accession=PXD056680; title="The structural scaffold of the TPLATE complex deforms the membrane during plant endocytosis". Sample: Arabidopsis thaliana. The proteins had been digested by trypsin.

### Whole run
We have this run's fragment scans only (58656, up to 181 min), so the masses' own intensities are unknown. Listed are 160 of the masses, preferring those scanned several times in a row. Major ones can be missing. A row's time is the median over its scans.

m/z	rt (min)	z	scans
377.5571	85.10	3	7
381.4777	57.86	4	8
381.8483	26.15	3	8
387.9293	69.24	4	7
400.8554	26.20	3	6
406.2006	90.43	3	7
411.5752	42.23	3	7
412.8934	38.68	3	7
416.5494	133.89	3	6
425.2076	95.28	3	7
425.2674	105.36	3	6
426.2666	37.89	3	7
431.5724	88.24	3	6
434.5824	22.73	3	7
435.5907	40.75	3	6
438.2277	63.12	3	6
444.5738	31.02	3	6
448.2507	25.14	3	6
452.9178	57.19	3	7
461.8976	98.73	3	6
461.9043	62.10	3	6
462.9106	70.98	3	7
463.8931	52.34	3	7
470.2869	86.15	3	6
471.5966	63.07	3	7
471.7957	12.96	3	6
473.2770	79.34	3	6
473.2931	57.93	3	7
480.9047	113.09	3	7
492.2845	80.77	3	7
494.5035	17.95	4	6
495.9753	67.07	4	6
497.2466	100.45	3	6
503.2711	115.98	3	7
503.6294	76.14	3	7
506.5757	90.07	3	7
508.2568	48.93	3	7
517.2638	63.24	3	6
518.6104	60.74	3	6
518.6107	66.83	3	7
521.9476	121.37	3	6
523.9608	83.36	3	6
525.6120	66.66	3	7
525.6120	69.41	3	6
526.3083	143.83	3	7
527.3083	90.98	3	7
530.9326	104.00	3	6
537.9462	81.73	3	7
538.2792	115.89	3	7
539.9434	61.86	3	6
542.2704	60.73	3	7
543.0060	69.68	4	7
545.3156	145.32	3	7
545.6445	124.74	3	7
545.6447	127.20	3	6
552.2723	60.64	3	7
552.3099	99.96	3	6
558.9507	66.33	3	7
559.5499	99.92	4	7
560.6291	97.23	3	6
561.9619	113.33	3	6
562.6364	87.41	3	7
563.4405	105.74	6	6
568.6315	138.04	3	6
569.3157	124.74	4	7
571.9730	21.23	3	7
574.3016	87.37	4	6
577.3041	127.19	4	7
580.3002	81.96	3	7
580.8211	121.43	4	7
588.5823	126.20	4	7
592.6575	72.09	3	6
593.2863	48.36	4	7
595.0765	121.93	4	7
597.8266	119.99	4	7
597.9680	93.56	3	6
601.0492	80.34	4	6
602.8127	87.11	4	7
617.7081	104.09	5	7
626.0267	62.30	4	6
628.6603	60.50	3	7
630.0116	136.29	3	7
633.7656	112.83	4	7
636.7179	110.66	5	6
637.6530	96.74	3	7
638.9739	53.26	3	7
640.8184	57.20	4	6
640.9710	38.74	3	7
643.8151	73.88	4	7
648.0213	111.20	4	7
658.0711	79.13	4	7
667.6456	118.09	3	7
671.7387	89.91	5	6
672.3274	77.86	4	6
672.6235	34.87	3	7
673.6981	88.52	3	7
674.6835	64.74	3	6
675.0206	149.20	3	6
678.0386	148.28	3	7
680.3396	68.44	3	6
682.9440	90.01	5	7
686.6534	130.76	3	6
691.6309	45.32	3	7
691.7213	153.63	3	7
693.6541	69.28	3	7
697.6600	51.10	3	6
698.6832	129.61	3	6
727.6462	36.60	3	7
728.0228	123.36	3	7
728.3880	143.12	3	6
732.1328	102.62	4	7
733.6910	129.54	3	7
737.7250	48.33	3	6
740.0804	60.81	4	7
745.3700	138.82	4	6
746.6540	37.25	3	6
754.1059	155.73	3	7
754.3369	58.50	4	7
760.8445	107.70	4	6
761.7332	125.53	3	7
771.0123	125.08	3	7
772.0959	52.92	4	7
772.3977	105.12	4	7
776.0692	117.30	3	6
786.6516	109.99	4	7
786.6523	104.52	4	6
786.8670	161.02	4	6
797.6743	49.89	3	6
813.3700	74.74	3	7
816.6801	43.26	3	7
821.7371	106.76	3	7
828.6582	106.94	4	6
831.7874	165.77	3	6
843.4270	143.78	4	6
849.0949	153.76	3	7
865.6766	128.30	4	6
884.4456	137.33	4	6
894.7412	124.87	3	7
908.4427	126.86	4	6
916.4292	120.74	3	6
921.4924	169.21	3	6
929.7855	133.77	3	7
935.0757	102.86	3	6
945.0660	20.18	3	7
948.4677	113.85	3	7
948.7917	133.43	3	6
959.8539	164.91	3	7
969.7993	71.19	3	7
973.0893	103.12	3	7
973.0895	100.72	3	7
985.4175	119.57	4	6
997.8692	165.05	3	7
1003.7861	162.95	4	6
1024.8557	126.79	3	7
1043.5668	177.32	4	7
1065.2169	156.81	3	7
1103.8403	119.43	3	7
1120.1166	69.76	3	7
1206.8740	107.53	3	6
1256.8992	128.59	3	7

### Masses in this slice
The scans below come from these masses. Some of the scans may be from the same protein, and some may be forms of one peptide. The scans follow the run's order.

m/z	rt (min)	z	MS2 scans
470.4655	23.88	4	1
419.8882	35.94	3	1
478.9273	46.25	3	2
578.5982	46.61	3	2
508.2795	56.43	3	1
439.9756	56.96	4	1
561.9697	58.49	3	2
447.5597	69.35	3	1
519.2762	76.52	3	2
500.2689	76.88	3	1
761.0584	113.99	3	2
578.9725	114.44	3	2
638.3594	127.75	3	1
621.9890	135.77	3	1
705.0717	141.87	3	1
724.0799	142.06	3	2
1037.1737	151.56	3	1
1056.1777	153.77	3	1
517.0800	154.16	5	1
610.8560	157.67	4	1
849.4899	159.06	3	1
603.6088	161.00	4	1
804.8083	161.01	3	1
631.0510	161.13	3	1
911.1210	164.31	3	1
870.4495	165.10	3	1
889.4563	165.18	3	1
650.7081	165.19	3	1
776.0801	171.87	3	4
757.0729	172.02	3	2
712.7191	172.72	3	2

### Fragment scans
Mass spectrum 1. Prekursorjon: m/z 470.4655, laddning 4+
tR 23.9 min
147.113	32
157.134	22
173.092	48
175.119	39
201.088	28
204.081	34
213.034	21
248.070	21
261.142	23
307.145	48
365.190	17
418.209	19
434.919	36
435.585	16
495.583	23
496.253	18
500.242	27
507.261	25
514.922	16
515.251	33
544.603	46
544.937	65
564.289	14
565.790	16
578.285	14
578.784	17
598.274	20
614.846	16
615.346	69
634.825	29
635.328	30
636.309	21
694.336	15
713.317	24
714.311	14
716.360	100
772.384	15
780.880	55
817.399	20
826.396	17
ID: SC(+57.02)AEYIRPHEESIC(+57.02)K - very high
Matched peaks: 716.360 y11++; 544.937 y13+++ isotope; 780.880 y12++; 307.145 y2; 544.603 y13+++; 147.113 y1; 635.328 y10++ isotope; 634.825 y10++; 507.261 y4; 248.070 b2; 636.309 y5; 578.784 y9++ isotope; 578.285 y9++

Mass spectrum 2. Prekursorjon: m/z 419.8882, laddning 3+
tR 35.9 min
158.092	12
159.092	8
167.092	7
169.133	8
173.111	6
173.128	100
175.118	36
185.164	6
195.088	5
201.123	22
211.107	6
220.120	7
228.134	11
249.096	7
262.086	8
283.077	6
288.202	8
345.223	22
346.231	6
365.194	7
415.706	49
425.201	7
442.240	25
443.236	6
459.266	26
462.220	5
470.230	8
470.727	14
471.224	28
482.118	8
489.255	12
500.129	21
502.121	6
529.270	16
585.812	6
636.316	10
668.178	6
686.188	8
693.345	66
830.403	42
ID: SLVQHGFWQR - very high
Matched peaks: 173.128 a2; 693.345 y5; 415.706 y6++; 830.403 y6; 175.118 y1; 471.224 y7-NH3++; 201.123 b2; 529.270 y8++; 489.255 y3; 158.092 y1-NH3; 228.134 int. VQ; 159.092 W immonium; 365.194 int. VQH; 167.092 int. HG-CO; 585.812 y9++; 195.088 int. HG

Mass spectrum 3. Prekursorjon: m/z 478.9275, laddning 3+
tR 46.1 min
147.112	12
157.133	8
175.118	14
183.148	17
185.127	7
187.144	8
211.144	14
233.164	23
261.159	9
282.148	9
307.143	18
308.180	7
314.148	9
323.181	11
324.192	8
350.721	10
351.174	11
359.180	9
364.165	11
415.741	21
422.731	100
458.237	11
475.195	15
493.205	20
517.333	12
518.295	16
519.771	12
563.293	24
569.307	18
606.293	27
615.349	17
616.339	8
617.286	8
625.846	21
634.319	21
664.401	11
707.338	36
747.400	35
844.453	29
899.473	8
ID: FLKEPLTLE(+57.02)C(+57.02)K - high
Matched peaks: 707.338 y5; 606.293 y4; 233.164 a2; 493.205 y3; 307.143 y2; 615.349 b5; 518.295 b4; 475.195 y3-H2O; 147.112 y1; 261.159 b2; 899.473 y7-H2O; 308.180 b5++

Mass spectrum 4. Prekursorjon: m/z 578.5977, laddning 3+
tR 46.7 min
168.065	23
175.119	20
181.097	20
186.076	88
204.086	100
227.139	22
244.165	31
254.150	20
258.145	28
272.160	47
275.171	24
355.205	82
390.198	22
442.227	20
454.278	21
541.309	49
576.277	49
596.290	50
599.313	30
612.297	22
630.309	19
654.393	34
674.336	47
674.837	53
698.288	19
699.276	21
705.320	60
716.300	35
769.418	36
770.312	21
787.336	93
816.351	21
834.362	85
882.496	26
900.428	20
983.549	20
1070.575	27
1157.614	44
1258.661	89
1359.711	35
ID: QHFSSEALEEWDQK - very high
Matched peaks: 787.336 b7; 834.362 y6; 705.320 y5; 576.277 y4; 716.300 b6; 258.145 y2-NH3; 275.171 y2; 390.198 y3; 699.276 b6-NH3; 816.351 y6-H2O; 770.312 b7-NH3; 900.428 b8; 698.288 b6-H2O

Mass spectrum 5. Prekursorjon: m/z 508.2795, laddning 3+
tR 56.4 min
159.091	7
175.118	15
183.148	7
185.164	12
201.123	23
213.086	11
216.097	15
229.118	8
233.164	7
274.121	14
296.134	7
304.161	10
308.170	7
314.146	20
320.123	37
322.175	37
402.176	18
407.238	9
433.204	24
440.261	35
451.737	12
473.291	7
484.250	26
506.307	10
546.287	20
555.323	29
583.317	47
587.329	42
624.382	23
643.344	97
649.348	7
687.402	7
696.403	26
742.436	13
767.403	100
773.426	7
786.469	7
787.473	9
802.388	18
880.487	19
ID: (+57.02)-RLVEPDLPIEER - low; else RLVE(+57.02)PDLPIEER - very low
Matched peaks for the first candidate: 767.403 b6; 643.344 y5; 322.175 y5++; 555.323 b4; 433.204 y3; 201.123 int. VE-CO; 546.287 y4; 880.487 b7; 175.118 y1; 213.086 int. PD; 304.161 y2; 229.118 int. VE

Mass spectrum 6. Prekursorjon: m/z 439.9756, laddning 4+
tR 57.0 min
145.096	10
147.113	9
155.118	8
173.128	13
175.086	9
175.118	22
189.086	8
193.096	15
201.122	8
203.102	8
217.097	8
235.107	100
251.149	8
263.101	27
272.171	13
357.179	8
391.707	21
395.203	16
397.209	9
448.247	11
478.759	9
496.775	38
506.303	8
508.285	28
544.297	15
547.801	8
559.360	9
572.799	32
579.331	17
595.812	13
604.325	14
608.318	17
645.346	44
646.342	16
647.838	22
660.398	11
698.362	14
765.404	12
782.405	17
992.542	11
ID: DFVTSNTPLHHLGYR - very high
Matched peaks: 235.107 a2; 645.346 y5; 496.775 y8++; 508.285 y4; 263.101 b2; 175.118 y1; 647.838 y11++; 391.707 y6++; 782.405 y6; 395.203 y3; 698.362 y12++; 604.325 y10++; 595.812 y10-NH3++; 173.128 int. VT-CO; 448.247 y7++; 992.542 y8; 189.086 int. TS; 201.122 int. VT; 251.149 int. LH

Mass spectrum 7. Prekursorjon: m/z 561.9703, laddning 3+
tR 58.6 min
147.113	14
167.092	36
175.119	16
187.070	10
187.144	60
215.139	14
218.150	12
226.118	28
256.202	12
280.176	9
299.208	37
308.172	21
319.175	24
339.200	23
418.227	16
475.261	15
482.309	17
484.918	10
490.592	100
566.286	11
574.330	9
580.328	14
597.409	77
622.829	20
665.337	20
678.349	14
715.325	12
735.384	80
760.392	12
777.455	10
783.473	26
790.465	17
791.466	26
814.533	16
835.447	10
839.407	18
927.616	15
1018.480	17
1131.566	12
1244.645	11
ID: TIPQLLEEGEVGKDR - very high
Matched peaks: 490.592 y13+++; 735.384 y13++; 187.144 a2; 339.200 int. IPQ; 622.829 y11++; 1018.480 y9; 175.119 y1; 475.261 y4; 678.349 y12-NH3++; 215.139 b2; 1131.566 y10; 760.392 y7; 1244.645 y11; 566.286 y10++; 777.455 b7-H2O; 574.330 y5

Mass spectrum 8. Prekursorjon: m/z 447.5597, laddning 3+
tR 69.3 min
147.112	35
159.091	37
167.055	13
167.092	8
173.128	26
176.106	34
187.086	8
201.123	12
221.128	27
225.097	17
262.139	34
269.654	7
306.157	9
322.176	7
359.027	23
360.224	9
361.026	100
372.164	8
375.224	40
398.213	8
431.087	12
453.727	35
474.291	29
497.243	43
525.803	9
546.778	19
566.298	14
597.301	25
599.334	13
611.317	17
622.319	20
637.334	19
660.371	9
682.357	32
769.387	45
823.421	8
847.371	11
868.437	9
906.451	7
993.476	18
ID: FTVSHFFDNVK - very high
Matched peaks: 769.387 y6; 497.243 y8++; 453.727 y7++; 147.112 y1; 221.128 a2; 597.301 y10++; 622.319 y5; 546.778 y9++; 993.476 y8; 360.224 y3; 372.164 int. SHF; 906.451 y7

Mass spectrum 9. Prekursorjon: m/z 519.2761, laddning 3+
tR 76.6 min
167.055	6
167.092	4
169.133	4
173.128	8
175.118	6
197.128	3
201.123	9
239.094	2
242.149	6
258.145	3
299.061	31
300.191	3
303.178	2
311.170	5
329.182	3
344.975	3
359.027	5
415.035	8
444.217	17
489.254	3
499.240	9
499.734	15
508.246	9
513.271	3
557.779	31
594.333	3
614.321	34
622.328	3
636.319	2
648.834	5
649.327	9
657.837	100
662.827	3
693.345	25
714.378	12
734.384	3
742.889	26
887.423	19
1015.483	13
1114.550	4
Compared with scan 2, this peptide measures about 298.16 Da heavier. Recurring here: that scan's y1, y3 and y5.
ID: AGLSLVQH(+57.02)GFWQR - high
Matched peaks: 657.837 y10++; 614.321 y9++; 557.779 y8++; 742.889 y12++; 693.345 y5; 887.423 y6; 444.217 y6++; 499.734 y7-NH3++; 1015.483 y7; 714.378 y11++; 508.246 y7++; 201.123 int. LS; 649.327 y10-NH3++; 173.128 int. LS-CO; 175.118 y1; 242.149 b3; 648.834 y10-H2O++; 311.170 b4-H2O; 1114.550 y8; 489.254 y3; 329.182 b4; 258.145 int. GLS; 513.271 prec-H2O+++; 300.191 int. SLV; 636.319 y4; 303.178 y2

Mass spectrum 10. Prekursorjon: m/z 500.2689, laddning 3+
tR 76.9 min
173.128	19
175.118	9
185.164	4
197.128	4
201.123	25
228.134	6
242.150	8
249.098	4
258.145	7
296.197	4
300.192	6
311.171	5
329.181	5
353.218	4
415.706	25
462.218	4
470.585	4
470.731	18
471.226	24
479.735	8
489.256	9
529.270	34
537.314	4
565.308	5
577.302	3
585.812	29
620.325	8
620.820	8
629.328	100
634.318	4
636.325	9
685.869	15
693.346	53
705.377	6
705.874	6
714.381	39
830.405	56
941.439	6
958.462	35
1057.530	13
Relative to scan 9, this peptide measures about 57.02 Da lighter. Shared peaks include scan 9's b3, b4, y1, y3, y4 and y5. Moved by the same mass, divided by the ion's charge: that scan's y6 to 830.405, y6++ to 415.706, y7 to 958.462, y7++ to 479.735, y8 to 1057.530.
ID: AGLSLVQHGFWQR - very high
Matched peaks: 629.328 y10++; 830.405 y6; 693.346 y5; 714.381 y12++; 958.462 y7; 529.270 y8++; 585.812 y9++; 415.706 y6++; 201.123 int. LS; 471.226 y7-NH3++; 173.128 int. LS-CO; 685.869 y11++; 1057.530 y8; 175.118 y1; 489.256 y3; 636.325 y4; 479.735 y7++; 620.820 y10-NH3++; 242.150 b3; 620.325 y10-H2O++; 258.145 int. GLS; 705.874 y12-H2O++ isotope; 941.439 y7-NH3; 228.134 int. VQ; 300.192 int. SLV; 705.377 y12-H2O++; 311.171 b4-H2O; 329.181 b4; 577.302 y9-NH3++

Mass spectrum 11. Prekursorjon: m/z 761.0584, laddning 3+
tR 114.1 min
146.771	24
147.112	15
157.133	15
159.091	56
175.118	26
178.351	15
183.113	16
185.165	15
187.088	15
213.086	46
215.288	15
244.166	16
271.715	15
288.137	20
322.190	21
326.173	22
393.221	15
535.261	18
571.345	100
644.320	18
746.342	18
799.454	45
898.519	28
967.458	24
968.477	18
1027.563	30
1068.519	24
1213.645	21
ID: LAHAFQNGQTWEVIDPDIVK - high
Matched peaks: 571.345 y5; 159.091 W immonium; 213.086 int. DP; 799.454 y7; 1027.563 y9; 898.519 y8; 1068.519 b10; 967.458 b9; 326.173 int. IDP; 1213.645 y10; 322.190 b3; 147.112 y1; 393.221 b4; 157.133 a2

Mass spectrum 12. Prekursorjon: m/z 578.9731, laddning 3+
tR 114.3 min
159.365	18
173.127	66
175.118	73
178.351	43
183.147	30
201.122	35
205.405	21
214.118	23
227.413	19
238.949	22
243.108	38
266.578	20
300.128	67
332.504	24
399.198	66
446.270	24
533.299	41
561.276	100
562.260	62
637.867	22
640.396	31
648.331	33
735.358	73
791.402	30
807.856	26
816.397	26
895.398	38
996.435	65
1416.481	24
ID: SIVNLLVTC(+57.02)SDSASIR - very high
Matched peaks: 735.358 y7; 175.118 y1; 173.127 a2; 996.435 y9; 533.299 y5; 895.398 y8; 201.122 b2; 648.331 y6; 640.396 b6; 446.270 y4; 214.118 int. VN

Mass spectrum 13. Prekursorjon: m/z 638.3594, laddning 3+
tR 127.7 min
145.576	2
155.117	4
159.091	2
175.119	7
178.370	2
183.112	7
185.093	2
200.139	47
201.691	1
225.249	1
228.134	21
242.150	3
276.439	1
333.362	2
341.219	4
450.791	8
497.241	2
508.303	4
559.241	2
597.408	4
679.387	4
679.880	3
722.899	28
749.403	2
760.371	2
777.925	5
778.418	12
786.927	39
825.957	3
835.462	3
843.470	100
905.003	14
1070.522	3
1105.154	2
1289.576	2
ID: NILQSNVEDRFPVLLR - very high
Matched peaks: 843.470 y14++; 200.139 a2; 786.927 y13++; 722.899 y12++; 228.134 b2; 778.418 y13-NH3++; 450.791 y7++; 175.119 y1; 777.925 y13-H2O++; 341.219 b3; 508.303 y8++; 597.408 y5; 679.387 y11++; 242.150 int. LQ

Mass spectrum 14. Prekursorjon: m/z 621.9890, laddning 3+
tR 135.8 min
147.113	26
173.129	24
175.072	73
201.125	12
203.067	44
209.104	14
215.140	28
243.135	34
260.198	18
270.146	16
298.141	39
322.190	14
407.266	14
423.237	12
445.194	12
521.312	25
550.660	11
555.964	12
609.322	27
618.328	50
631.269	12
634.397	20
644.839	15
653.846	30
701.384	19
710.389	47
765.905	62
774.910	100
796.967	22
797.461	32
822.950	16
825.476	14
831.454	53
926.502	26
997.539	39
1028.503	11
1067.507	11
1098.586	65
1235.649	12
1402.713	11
ID: DSLEIAHTAEYLNFLK - very high
Matched peaks: 774.910 y13++; 175.072 a2; 1098.586 y9; 765.905 y13-H2O++; 831.454 y14++; 618.328 y10++; 710.389 y12++; 203.067 b2; 298.141 b3-H2O; 997.539 y8; 243.135 int. LE; 797.461 y6; 653.846 y11++; 215.140 int. LE-CO; 609.322 y10-H2O++; 147.113 y1; 926.502 y7; 521.312 y4; 173.129 int. SL-CO; 634.397 y5; 701.384 y12-H2O++; 260.198 y2; 644.839 y11-H2O++; 209.104 int. AH; 322.190 int. IAH; 407.266 y3; 201.125 int. SL; 445.194 b4; 423.237 int. IAHT; 1235.649 y10; 1067.507 b10

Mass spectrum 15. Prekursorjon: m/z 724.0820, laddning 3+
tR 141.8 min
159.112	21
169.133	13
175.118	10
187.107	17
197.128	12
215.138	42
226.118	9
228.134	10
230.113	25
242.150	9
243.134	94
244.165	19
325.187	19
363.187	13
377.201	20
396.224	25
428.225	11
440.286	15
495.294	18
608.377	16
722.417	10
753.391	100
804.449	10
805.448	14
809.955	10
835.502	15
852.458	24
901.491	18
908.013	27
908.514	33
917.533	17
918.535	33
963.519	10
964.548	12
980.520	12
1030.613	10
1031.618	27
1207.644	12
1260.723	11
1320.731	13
ID: LELPVQAVLNLQVPVEH(+57.02)SK - moderate
Matched peaks: 753.391 y6; 243.134 b2; 215.138 a2; 908.514 y16++ isotope; 908.013 y16++; 396.224 int. PVQA; 852.458 y7; 377.201 y6++; 325.187 int. PVQ; 495.294 int. PVQAV; 608.377 int. PVQAVL; 440.286 int. VLNL; 169.133 int. PV-CO; 1320.731 y11; 980.520 y8; 1207.644 y10; 197.128 int. PV; 964.548 y17++; 428.225 y3; 809.955 y14++; 228.134 int. VQ; 242.150 int. LQ

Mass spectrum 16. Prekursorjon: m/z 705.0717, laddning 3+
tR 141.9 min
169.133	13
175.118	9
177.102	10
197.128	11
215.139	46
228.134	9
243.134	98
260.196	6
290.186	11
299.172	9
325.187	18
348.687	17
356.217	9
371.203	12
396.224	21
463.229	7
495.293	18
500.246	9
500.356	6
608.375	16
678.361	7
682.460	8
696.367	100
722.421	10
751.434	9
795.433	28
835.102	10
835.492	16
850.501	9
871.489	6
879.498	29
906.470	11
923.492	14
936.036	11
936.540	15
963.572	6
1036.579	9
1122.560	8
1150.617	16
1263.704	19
ID: LELPVQAVLNLQVPVEHSK - very high
Matched peaks: 696.367 y6; 243.134 b2; 215.139 a2; 879.498 y16++; 795.433 y7; 396.224 int. PVQA; 1263.704 y11; 325.187 int. PVQ; 495.293 int. PVQAV; 348.687 y6++; 1150.617 y10; 608.375 int. PVQAVL; 936.540 y17++ isotope; 923.492 y8; 169.133 int. PV-CO; 371.203 y3; 906.470 y8-NH3; 936.036 y17++; 197.128 int. PV; 177.102 y3-H2O++; 500.246 y4; 228.134 int. VQ; 1036.579 y9; 356.217 b3; 751.434 b7; 299.172 int. VQA; 850.501 b8; 678.361 y6-H2O; 463.229 int. PVEH

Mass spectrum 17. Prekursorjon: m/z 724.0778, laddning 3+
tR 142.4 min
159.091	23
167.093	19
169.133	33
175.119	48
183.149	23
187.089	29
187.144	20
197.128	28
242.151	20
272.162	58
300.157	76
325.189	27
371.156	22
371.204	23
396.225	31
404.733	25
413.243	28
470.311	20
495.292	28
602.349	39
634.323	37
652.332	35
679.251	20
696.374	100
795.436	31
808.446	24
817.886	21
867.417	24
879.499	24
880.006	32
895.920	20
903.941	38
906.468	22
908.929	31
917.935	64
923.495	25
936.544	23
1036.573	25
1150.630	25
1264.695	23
Against scan 16, the neutral mass is about 57.02 Da heavier. The peaks in common include that scan's y3, y6, y7, y8, y9, y10 and y16++. Shifted by that mass: that scan's b2 to 300.157, b3 to 413.243, b7 to 808.446.
ID: (+57.02)-LELPVQAVLNLQVPVEHSK - low; else LE(+57.02)LPVQAVLNLQVPVEHSK - very low
Matched peaks for the first candidate: 696.374 y6; 300.157 b2; 272.162 a2; 880.006 y16++ isotope; 795.436 y7; 396.225 int. PVQA; 413.243 b3; 495.292 int. PVQAV; 325.189 int. PVQ; 1150.630 y10; 923.495 y8; 1036.573 y9; 879.499 y16++; 808.446 b7; 371.204 y3; 906.468 y8-NH3

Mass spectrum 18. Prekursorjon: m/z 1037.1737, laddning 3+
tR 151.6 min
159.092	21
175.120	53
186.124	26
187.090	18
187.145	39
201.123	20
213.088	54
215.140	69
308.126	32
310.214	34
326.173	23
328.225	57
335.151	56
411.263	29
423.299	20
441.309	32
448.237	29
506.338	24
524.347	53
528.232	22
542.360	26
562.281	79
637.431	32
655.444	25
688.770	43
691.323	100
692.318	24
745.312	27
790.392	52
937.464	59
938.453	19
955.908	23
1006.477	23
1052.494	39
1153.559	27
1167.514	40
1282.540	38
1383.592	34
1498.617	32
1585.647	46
ID: TLLITILAASSDPDLSDTDDDFVENIC(+57.02)R - high
Matched peaks: 691.323 y5; 562.281 y4; 215.140 b2; 937.464 y7; 328.225 b3; 335.151 y2; 213.088 int. DP; 175.120 y1; 524.347 b5-H2O; 790.392 y6; 1585.647 y13; 1167.514 y9; 1052.494 y8; 187.145 a2; 1282.540 y10; 1383.592 y11; 310.214 b3-H2O; 441.309 b4; 637.431 b6-H2O; 1498.617 y12; 448.237 y3; 542.360 b5; 655.444 b6; 326.173 int. PDL; 955.908 y16++; 528.232 int. PDLSD; 201.123 int. LS; 423.299 b4-H2O

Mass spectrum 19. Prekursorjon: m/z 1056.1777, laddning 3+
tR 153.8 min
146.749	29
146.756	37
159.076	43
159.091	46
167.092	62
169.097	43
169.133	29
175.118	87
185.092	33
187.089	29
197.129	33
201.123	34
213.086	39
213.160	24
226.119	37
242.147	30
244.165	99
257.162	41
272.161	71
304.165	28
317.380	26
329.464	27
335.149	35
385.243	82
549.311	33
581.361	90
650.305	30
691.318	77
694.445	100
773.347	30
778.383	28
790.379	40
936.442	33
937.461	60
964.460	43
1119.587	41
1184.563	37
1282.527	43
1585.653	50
ID: (+57.02)-TLLITILAASSDPDLSDTDDDFVENIC(+57.02)R - very low
Matched peaks: 694.445 b6-H2O; 244.165 a2; 581.361 b5-H2O; 175.118 y1; 385.243 b3; 691.318 y5; 272.161 b2; 937.461 y7; 1585.653 y13; 1282.527 y10; 159.076 b1; 790.379 y6; 213.086 int. DP; 335.149 y2; 201.123 int. LS; 185.092 int. DP-CO; 773.347 y6-NH3

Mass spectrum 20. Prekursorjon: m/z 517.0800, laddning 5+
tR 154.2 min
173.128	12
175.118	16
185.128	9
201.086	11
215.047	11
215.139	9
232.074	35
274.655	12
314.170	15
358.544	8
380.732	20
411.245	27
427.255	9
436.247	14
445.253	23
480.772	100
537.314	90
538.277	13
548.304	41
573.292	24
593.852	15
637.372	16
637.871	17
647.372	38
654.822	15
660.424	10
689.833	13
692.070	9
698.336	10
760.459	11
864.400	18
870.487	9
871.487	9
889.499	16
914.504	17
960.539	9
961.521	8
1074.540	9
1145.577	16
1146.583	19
ID: AC(+57.02)FESLRPLAYSLLAEIVHHVR - very high
Matched peaks: 480.772 y8++; 537.314 y9++; 548.304 y4; 647.372 y5; 232.074 b2; 411.245 y3; 573.292 b10++; 445.253 y7++; 380.732 y6++; 1146.583 b10 isotope; 864.400 b7; 637.871 y11++ isotope; 1145.577 b10; 637.372 y11++; 889.499 y7; 175.118 y1; 314.170 int. LAE; 654.822 b11++; 593.852 y10++; 436.247 y7-H2O++; 689.833 b12-NH3++; 274.655 y4++; 760.459 y6; 201.086 int. AE; 698.336 b12++; 871.487 y7-H2O; 185.128 int. LA; 692.070 y18+++; 427.255 int. LLAE; 960.539 y8; 1074.540 b9; 358.544 y9+++

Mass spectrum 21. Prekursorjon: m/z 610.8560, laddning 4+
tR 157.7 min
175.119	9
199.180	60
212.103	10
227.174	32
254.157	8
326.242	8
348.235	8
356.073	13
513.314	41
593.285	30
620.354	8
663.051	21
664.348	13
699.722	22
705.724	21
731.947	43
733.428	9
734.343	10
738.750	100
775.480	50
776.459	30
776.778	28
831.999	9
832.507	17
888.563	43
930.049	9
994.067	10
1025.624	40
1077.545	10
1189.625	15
ID: ILVEEGHSIPNLIHIFQLIVR - very high
Matched peaks: 738.750 y19+++; 199.180 a2; 775.480 y6; 731.947 y12++; 888.563 y7; 513.314 y8++; 1025.624 y8; 227.174 b2; 705.724 y18+++; 832.507 y14++ isotope; 1189.625 b11; 212.103 int. PN; 831.999 y14++; 175.119 y1; 326.242 b3

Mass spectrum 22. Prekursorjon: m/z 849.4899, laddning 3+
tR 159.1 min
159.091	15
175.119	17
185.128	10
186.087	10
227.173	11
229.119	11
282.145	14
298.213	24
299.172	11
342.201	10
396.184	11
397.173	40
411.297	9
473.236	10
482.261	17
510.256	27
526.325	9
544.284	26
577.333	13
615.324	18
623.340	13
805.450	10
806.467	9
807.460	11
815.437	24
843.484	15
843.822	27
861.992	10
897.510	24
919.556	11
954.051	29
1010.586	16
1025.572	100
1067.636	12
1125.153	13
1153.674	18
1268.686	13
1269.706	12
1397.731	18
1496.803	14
ID: QGLDLLLAILVEDKPISLAPNSAR - very high
Matched peaks: 1025.572 y10; 397.173 b4-NH3; 954.051 y18++; 510.256 b5-NH3; 843.822 prec-NH3+++; 544.284 y5; 815.437 y8; 897.510 y17++; 298.213 int. LLA; 1153.674 y11; 615.324 y6; 1397.731 y13; 175.119 y1; 1010.586 y19++; 843.484 prec-H2O+++; 1496.803 y14; 282.145 b3-NH3; 1268.686 y12; 577.333 y11++; 623.340 b6-NH3; 919.556 b9-H2O; 299.172 b3; 229.119 int. LD; 807.460 b8-NH3; 396.184 b4-H2O; 185.128 int. LA; 861.992 y16++; 805.450 y15++; 342.201 int. LDL; 186.087 b2; 806.467 b8-H2O; 411.297 int. LLLA

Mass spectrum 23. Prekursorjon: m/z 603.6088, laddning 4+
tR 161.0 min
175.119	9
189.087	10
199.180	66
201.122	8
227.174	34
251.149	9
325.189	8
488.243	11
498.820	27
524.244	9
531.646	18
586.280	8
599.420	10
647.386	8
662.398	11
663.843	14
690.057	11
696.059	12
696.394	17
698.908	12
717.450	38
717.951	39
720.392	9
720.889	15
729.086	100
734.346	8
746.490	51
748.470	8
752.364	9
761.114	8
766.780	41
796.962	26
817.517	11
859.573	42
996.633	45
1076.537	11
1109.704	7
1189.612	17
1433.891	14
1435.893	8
ID: ILVEEGHSIPNLIHIFLLVVR - very high
Matched peaks: 729.086 y19+++; 199.180 a2; 746.490 y6; 996.633 y8; 859.573 y7; 766.780 y20+++; 717.951 y12++ isotope; 717.450 y12++; 227.174 b2; 498.820 y8++; 696.394 y18+++ isotope; 1189.612 b11; 1433.891 y12; 696.059 y18+++; 817.517 y14++; 599.420 y5; 251.149 int. IH; 175.119 y1; 201.122 int. SI; 1109.704 y9

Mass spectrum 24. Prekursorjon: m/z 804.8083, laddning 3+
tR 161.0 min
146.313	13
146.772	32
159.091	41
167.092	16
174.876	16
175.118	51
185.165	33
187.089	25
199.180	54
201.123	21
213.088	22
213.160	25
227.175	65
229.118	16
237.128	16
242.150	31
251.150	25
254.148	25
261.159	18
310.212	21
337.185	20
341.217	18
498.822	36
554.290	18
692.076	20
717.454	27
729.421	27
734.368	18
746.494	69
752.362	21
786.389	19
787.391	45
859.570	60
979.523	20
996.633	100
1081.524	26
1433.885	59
ID: ILVEEGHSIPNLIHIFLLVVR with an M+1 precursor - high
Matched peaks: 996.633 y8; 746.494 y6; 227.175 b2; 859.570 y7; 1433.885 y12; 199.180 a2; 175.118 y1; 498.822 y8++; 185.165 int. LV-CO; 717.454 y12++; 213.160 int. LV; 251.150 int. IH; 201.123 int. SI; 261.159 int. IF; 341.217 int. NLI; 229.118 int. VE

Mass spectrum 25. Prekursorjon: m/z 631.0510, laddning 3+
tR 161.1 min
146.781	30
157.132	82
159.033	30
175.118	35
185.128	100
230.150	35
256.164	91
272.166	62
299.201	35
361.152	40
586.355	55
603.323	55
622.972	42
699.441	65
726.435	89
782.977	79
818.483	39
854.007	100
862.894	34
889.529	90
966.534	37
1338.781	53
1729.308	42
ID: IAAAIIELFHLLPLAASK - high
Matched peaks: 185.128 b2; 854.007 y16++; 256.164 b3; 889.529 y17++; 726.435 y13++; 157.132 a2; 782.977 y14++; 699.441 y7; 586.355 y6; 1338.781 y12; 818.483 y15++

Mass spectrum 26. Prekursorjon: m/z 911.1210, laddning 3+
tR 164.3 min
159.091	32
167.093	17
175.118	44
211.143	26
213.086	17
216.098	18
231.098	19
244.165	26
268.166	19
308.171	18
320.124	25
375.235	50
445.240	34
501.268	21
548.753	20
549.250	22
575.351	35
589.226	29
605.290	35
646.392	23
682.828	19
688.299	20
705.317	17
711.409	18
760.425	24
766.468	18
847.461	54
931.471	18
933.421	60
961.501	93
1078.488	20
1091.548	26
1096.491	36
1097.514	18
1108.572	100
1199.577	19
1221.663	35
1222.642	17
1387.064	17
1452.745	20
ID: QSFQDVVEYLATELFNSNASITVR - very high
Matched peaks: 1108.572 y10; 961.501 y9; 933.421 b8; 847.461 y8; 375.235 y3; 175.118 y1; 1096.491 b9; 575.351 y5; 1221.663 y11; 589.226 b5-NH3; 1091.548 y10-NH3; 760.425 y7; 646.392 y6; 688.299 b6-NH3; 1078.488 b9-H2O; 231.098 int. TE; 216.098 b2; 213.086 int. TE-H2O; 705.317 b6

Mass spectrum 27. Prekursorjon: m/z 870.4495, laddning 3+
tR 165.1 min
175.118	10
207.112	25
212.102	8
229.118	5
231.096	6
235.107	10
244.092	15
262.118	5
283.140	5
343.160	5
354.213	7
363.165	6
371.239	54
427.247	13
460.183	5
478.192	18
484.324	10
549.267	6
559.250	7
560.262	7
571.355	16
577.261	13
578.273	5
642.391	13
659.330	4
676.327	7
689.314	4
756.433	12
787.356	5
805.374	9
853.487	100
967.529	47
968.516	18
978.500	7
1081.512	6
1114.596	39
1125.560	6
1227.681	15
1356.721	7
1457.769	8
ID: SFQDVVEYLATELFNPNASIPVR - very high
Matched peaks: 853.487 y8; 371.239 y3; 967.529 y9; 1114.596 y10; 207.112 a2; 478.192 b4; 571.355 y5; 244.092 int. QD; 1227.681 y11; 427.247 y8++; 642.391 y6; 577.261 b5; 756.433 y7; 175.118 y1; 484.324 y4; 235.107 b2; 805.374 b7; 212.102 int. NP; 1457.769 y13; 676.327 b6; 559.250 b5-H2O; 354.213 y3-NH3; 1356.721 y12; 363.165 b3; 1081.512 b9; 549.267 a5; 231.096 int. TE; 283.140 int. PNA; 460.183 b4-H2O; 229.118 int. VE; 343.160 int. QDV; 787.356 b7-H2O; 262.118 int. FN

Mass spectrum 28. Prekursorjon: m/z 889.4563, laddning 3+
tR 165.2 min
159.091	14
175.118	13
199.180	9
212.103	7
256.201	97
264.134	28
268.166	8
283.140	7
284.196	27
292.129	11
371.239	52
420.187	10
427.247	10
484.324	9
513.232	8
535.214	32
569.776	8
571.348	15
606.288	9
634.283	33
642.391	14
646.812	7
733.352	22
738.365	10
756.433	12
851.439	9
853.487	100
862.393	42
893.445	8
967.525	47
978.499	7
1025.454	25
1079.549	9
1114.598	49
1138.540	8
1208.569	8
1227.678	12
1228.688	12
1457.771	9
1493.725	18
Relative to scan 27, the neutral mass is about 57.02 Da heavier. Shared peaks include that scan's y6, y7, y8, y8++, y9, y10, y11 and y13. Moved by the same mass: scan 27's b2 to 292.129, b3 to 420.187, b4 to 535.214, b5 to 634.283, b6 to 733.352.
ID: (+57.02)-SFQDVVEYLATELFNPNASIPVR - moderate
Matched peaks: 853.487 y8; 371.239 y3; 1114.598 y10; 967.525 y9; 862.393 b7; 634.283 b5; 535.214 b4; 264.134 a2; 1025.454 b8; 733.352 b6; 642.391 y6; 175.118 y1; 1228.688 y11 isotope; 1227.678 y11; 756.433 y7; 292.129 b2; 420.187 b3; 427.247 y8++; 606.288 a5; 484.324 y4; 1457.771 y13; 1138.540 b9; 283.140 int. PNA; 212.103 int. NP

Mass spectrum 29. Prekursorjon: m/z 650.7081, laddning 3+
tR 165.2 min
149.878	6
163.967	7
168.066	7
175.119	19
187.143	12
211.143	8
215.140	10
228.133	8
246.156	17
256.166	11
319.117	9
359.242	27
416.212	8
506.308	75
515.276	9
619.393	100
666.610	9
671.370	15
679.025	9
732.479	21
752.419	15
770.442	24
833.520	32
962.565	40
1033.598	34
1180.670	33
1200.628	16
ID: AALTSLNVFAETLLFLAR - very high
Matched peaks: 619.393 y5; 506.308 y4; 962.565 y8; 1033.598 y9; 1180.670 y10; 833.520 y7; 359.242 y3; 770.442 b8; 732.479 y6; 175.119 y1; 246.156 y2; 1200.628 b12-H2O; 671.370 b7; 187.143 int. LT-CO; 256.166 b3; 215.140 int. LT; 228.133 int. LN; 416.212 int. TSLN

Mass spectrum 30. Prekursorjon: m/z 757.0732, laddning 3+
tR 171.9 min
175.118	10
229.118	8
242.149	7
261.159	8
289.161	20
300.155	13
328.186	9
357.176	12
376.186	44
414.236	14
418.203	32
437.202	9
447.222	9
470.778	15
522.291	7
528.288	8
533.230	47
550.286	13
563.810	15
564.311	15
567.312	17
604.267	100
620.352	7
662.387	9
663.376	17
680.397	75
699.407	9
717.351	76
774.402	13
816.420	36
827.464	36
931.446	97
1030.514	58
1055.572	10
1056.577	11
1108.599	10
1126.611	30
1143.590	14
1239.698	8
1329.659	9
ID: QLDPLIFLDALVDVLADENR - very high
Matched peaks: 604.267 y5; 931.446 y8; 717.351 y6; 680.397 b6; 1030.514 y9; 533.230 y4; 376.186 int. FLD; 816.420 y7; 827.464 b7; 418.203 y3; 1126.611 b10; 289.161 y2; 663.376 b6-NH3; 567.312 b5; 1143.590 y10; 550.286 b5-NH3; 300.155 int. LDA; 357.176 b3; 1056.577 b9 isotope; 1108.599 b10-H2O; 1055.572 b9; 175.118 y1; 699.407 int. PLIFLD; 662.387 b6-H2O; 1329.659 y12; 437.202 b4-NH3; 447.222 int. FLDA; 328.186 int. LVD; 261.159 int. IF; 229.118 int. LD; 1239.698 b11; 242.149 b2

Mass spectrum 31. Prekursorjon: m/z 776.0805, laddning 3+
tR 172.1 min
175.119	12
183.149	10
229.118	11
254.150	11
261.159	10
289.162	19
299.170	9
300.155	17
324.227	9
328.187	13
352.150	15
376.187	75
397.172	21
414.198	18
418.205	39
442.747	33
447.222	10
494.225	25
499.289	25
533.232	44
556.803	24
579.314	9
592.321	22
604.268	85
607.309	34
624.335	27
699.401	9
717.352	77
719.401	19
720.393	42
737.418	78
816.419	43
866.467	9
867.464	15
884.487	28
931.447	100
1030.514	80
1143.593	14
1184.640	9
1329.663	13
ID: QLD(+57.02)PLIFLDALVDVLADENR - very low; else (+57.02)-QLDPLIFLDALVDVLADENR - very low
Matched peaks for the first candidate: 931.447 y8; 604.268 y5; 1030.514 y9; 737.418 b6; 717.352 y6; 376.187 int. FLD; 533.232 y4; 816.419 y7; 720.393 b6-NH3; 418.205 y3; 607.309 b5-NH3; 884.487 b7; 624.335 b5; 494.225 b4-NH3; 397.172 b3-NH3; 719.401 b6-H2O; 289.162 y2; 414.198 b3; 300.155 int. LDA; 867.464 b7-NH3; 1143.593 y10; 1329.663 y12; 328.187 int. LVD; 175.119 y1; 229.118 int. LD; 261.159 int. IF; 447.222 int. FLDA; 324.227 int. PLI

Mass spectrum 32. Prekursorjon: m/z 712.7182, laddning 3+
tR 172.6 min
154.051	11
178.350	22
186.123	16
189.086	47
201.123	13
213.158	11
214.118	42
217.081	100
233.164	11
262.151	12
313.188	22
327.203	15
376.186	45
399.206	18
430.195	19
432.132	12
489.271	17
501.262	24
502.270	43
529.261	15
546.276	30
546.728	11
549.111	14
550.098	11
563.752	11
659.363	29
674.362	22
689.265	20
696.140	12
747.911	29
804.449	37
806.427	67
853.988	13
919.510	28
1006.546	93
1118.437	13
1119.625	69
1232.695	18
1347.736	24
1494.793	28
ID: SEVNVLFDILSIFLFHSR - very high
Matched peaks: 217.081 b2; 1006.546 y8; 1119.625 y9; 806.427 y6; 189.086 a2; 376.186 int. LFD; 214.118 int. VN; 804.449 y13++; 546.276 y4; 659.363 y5; 747.911 y12++; 1494.793 y12; 919.510 y7; 1347.736 y11; 501.262 a5; 674.362 y11++; 313.188 int. VNV; 430.195 b4; 1232.695 y10; 399.206 y3; 489.271 int. LFDI; 186.123 int. VN-CO; 529.261 b5; 327.203 int. NVL; 853.988 y14++; 201.123 int. LS; 262.151 y2; 213.158 int. VL

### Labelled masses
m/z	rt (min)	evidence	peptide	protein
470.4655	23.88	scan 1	SC(+57.02)AEYIRPHEESIC(+57.02)K	TRA1A
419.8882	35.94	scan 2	SLVQHGFWQR	TRA1A
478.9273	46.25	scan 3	FLKEPLTLE(+57.02)C(+57.02)K	TRA1A
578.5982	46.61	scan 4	QHFSSEALEEWDQK	TRA1A
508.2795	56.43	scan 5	(+57.02)-RLVEPDLPIEER (only a guess)	a variant or close relative of TRA1A, if the peptide is right
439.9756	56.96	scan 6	DFVTSNTPLHHLGYR	a variant or close relative of TRA1A
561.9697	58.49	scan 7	TIPQLLEEGEVGKDR	TRA1A
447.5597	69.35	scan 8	FTVSHFFDNVK	TRA1A
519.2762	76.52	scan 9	AGLSLVQH(+57.02)GFWQR	TRA1A
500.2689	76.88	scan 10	AGLSLVQHGFWQR	TRA1A
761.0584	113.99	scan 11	LAHAFQNGQTWEVIDPDIVK	TRA1A
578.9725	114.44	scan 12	SIVNLLVTC(+57.02)SDSASIR	TRA1A
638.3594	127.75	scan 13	NILQSNVEDRFPVLLR	a variant or close relative of TRA1A
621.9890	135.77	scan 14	DSLEIAHTAEYLNFLK	TRA1A
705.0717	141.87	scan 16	LELPVQAVLNLQVPVEHSK	TRA1A
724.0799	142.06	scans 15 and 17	LELPVQAVLNLQVPVEH(+57.02)SK (uncertain)	TRA1A, if the peptide is right
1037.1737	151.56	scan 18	TLLITILAASSDPDLSDTDDDFVENIC(+57.02)R	TRA1A
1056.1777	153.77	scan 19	(+57.02)-TLLITILAASSDPDLSDTDDDFVENIC(+57.02)R (only a guess)	TRA1A, if the peptide is right
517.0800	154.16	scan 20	AC(+57.02)FESLRPLAYSLLAEIVHHVR	TRA1A
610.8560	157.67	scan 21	ILVEEGHSIPNLIHIFQLIVR	a variant or close relative of TRA1A
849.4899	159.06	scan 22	QGLDLLLAILVEDKPISLAPNSAR	TRA1A
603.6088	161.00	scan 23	ILVEEGHSIPNLIHIFLLVVR	TRA1A
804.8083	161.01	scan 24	ILVEEGHSIPNLIHIFLLVVR with an M+1 precursor	TRA1A
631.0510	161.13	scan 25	IAAAIIELFHLLPLAASK	a variant or close relative of TRA1A
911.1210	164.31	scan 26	QSFQDVVEYLATELFNSNASITVR	a variant or close relative of TRA1A
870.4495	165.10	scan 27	SFQDVVEYLATELFNPNASIPVR	TRA1A
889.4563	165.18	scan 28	(+57.02)-SFQDVVEYLATELFNPNASIPVR (uncertain)	TRA1A, if the peptide is right
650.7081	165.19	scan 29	AALTSLNVFAETLLFLAR	a variant or close relative of TRA1A
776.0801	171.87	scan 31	QLD(+57.02)PLIFLDALVDVLADENR (only a guess)	TRA1A, if the peptide is right
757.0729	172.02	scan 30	QLDPLIFLDALVDVLADENR	TRA1A
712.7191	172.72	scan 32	SEVNVLFDILSIFLFHSR	TRA1A

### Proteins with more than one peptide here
- Scans 1, 2, 3, 4, 6, 7, 8, 9, 10, 11, 12, 13, 14, 16, 18, 20, 21, 22, 23, 24, 25, 26, 27, 29, 30 and 32: 24 peptides of Phosphatidylinositol 3-and 4-kinase family protein with FAT domain-containing protein (TRA1A, F4IPJ1) or of its close relatives. Scans 5, 15, 17, 19, 28 and 31 may belong here too.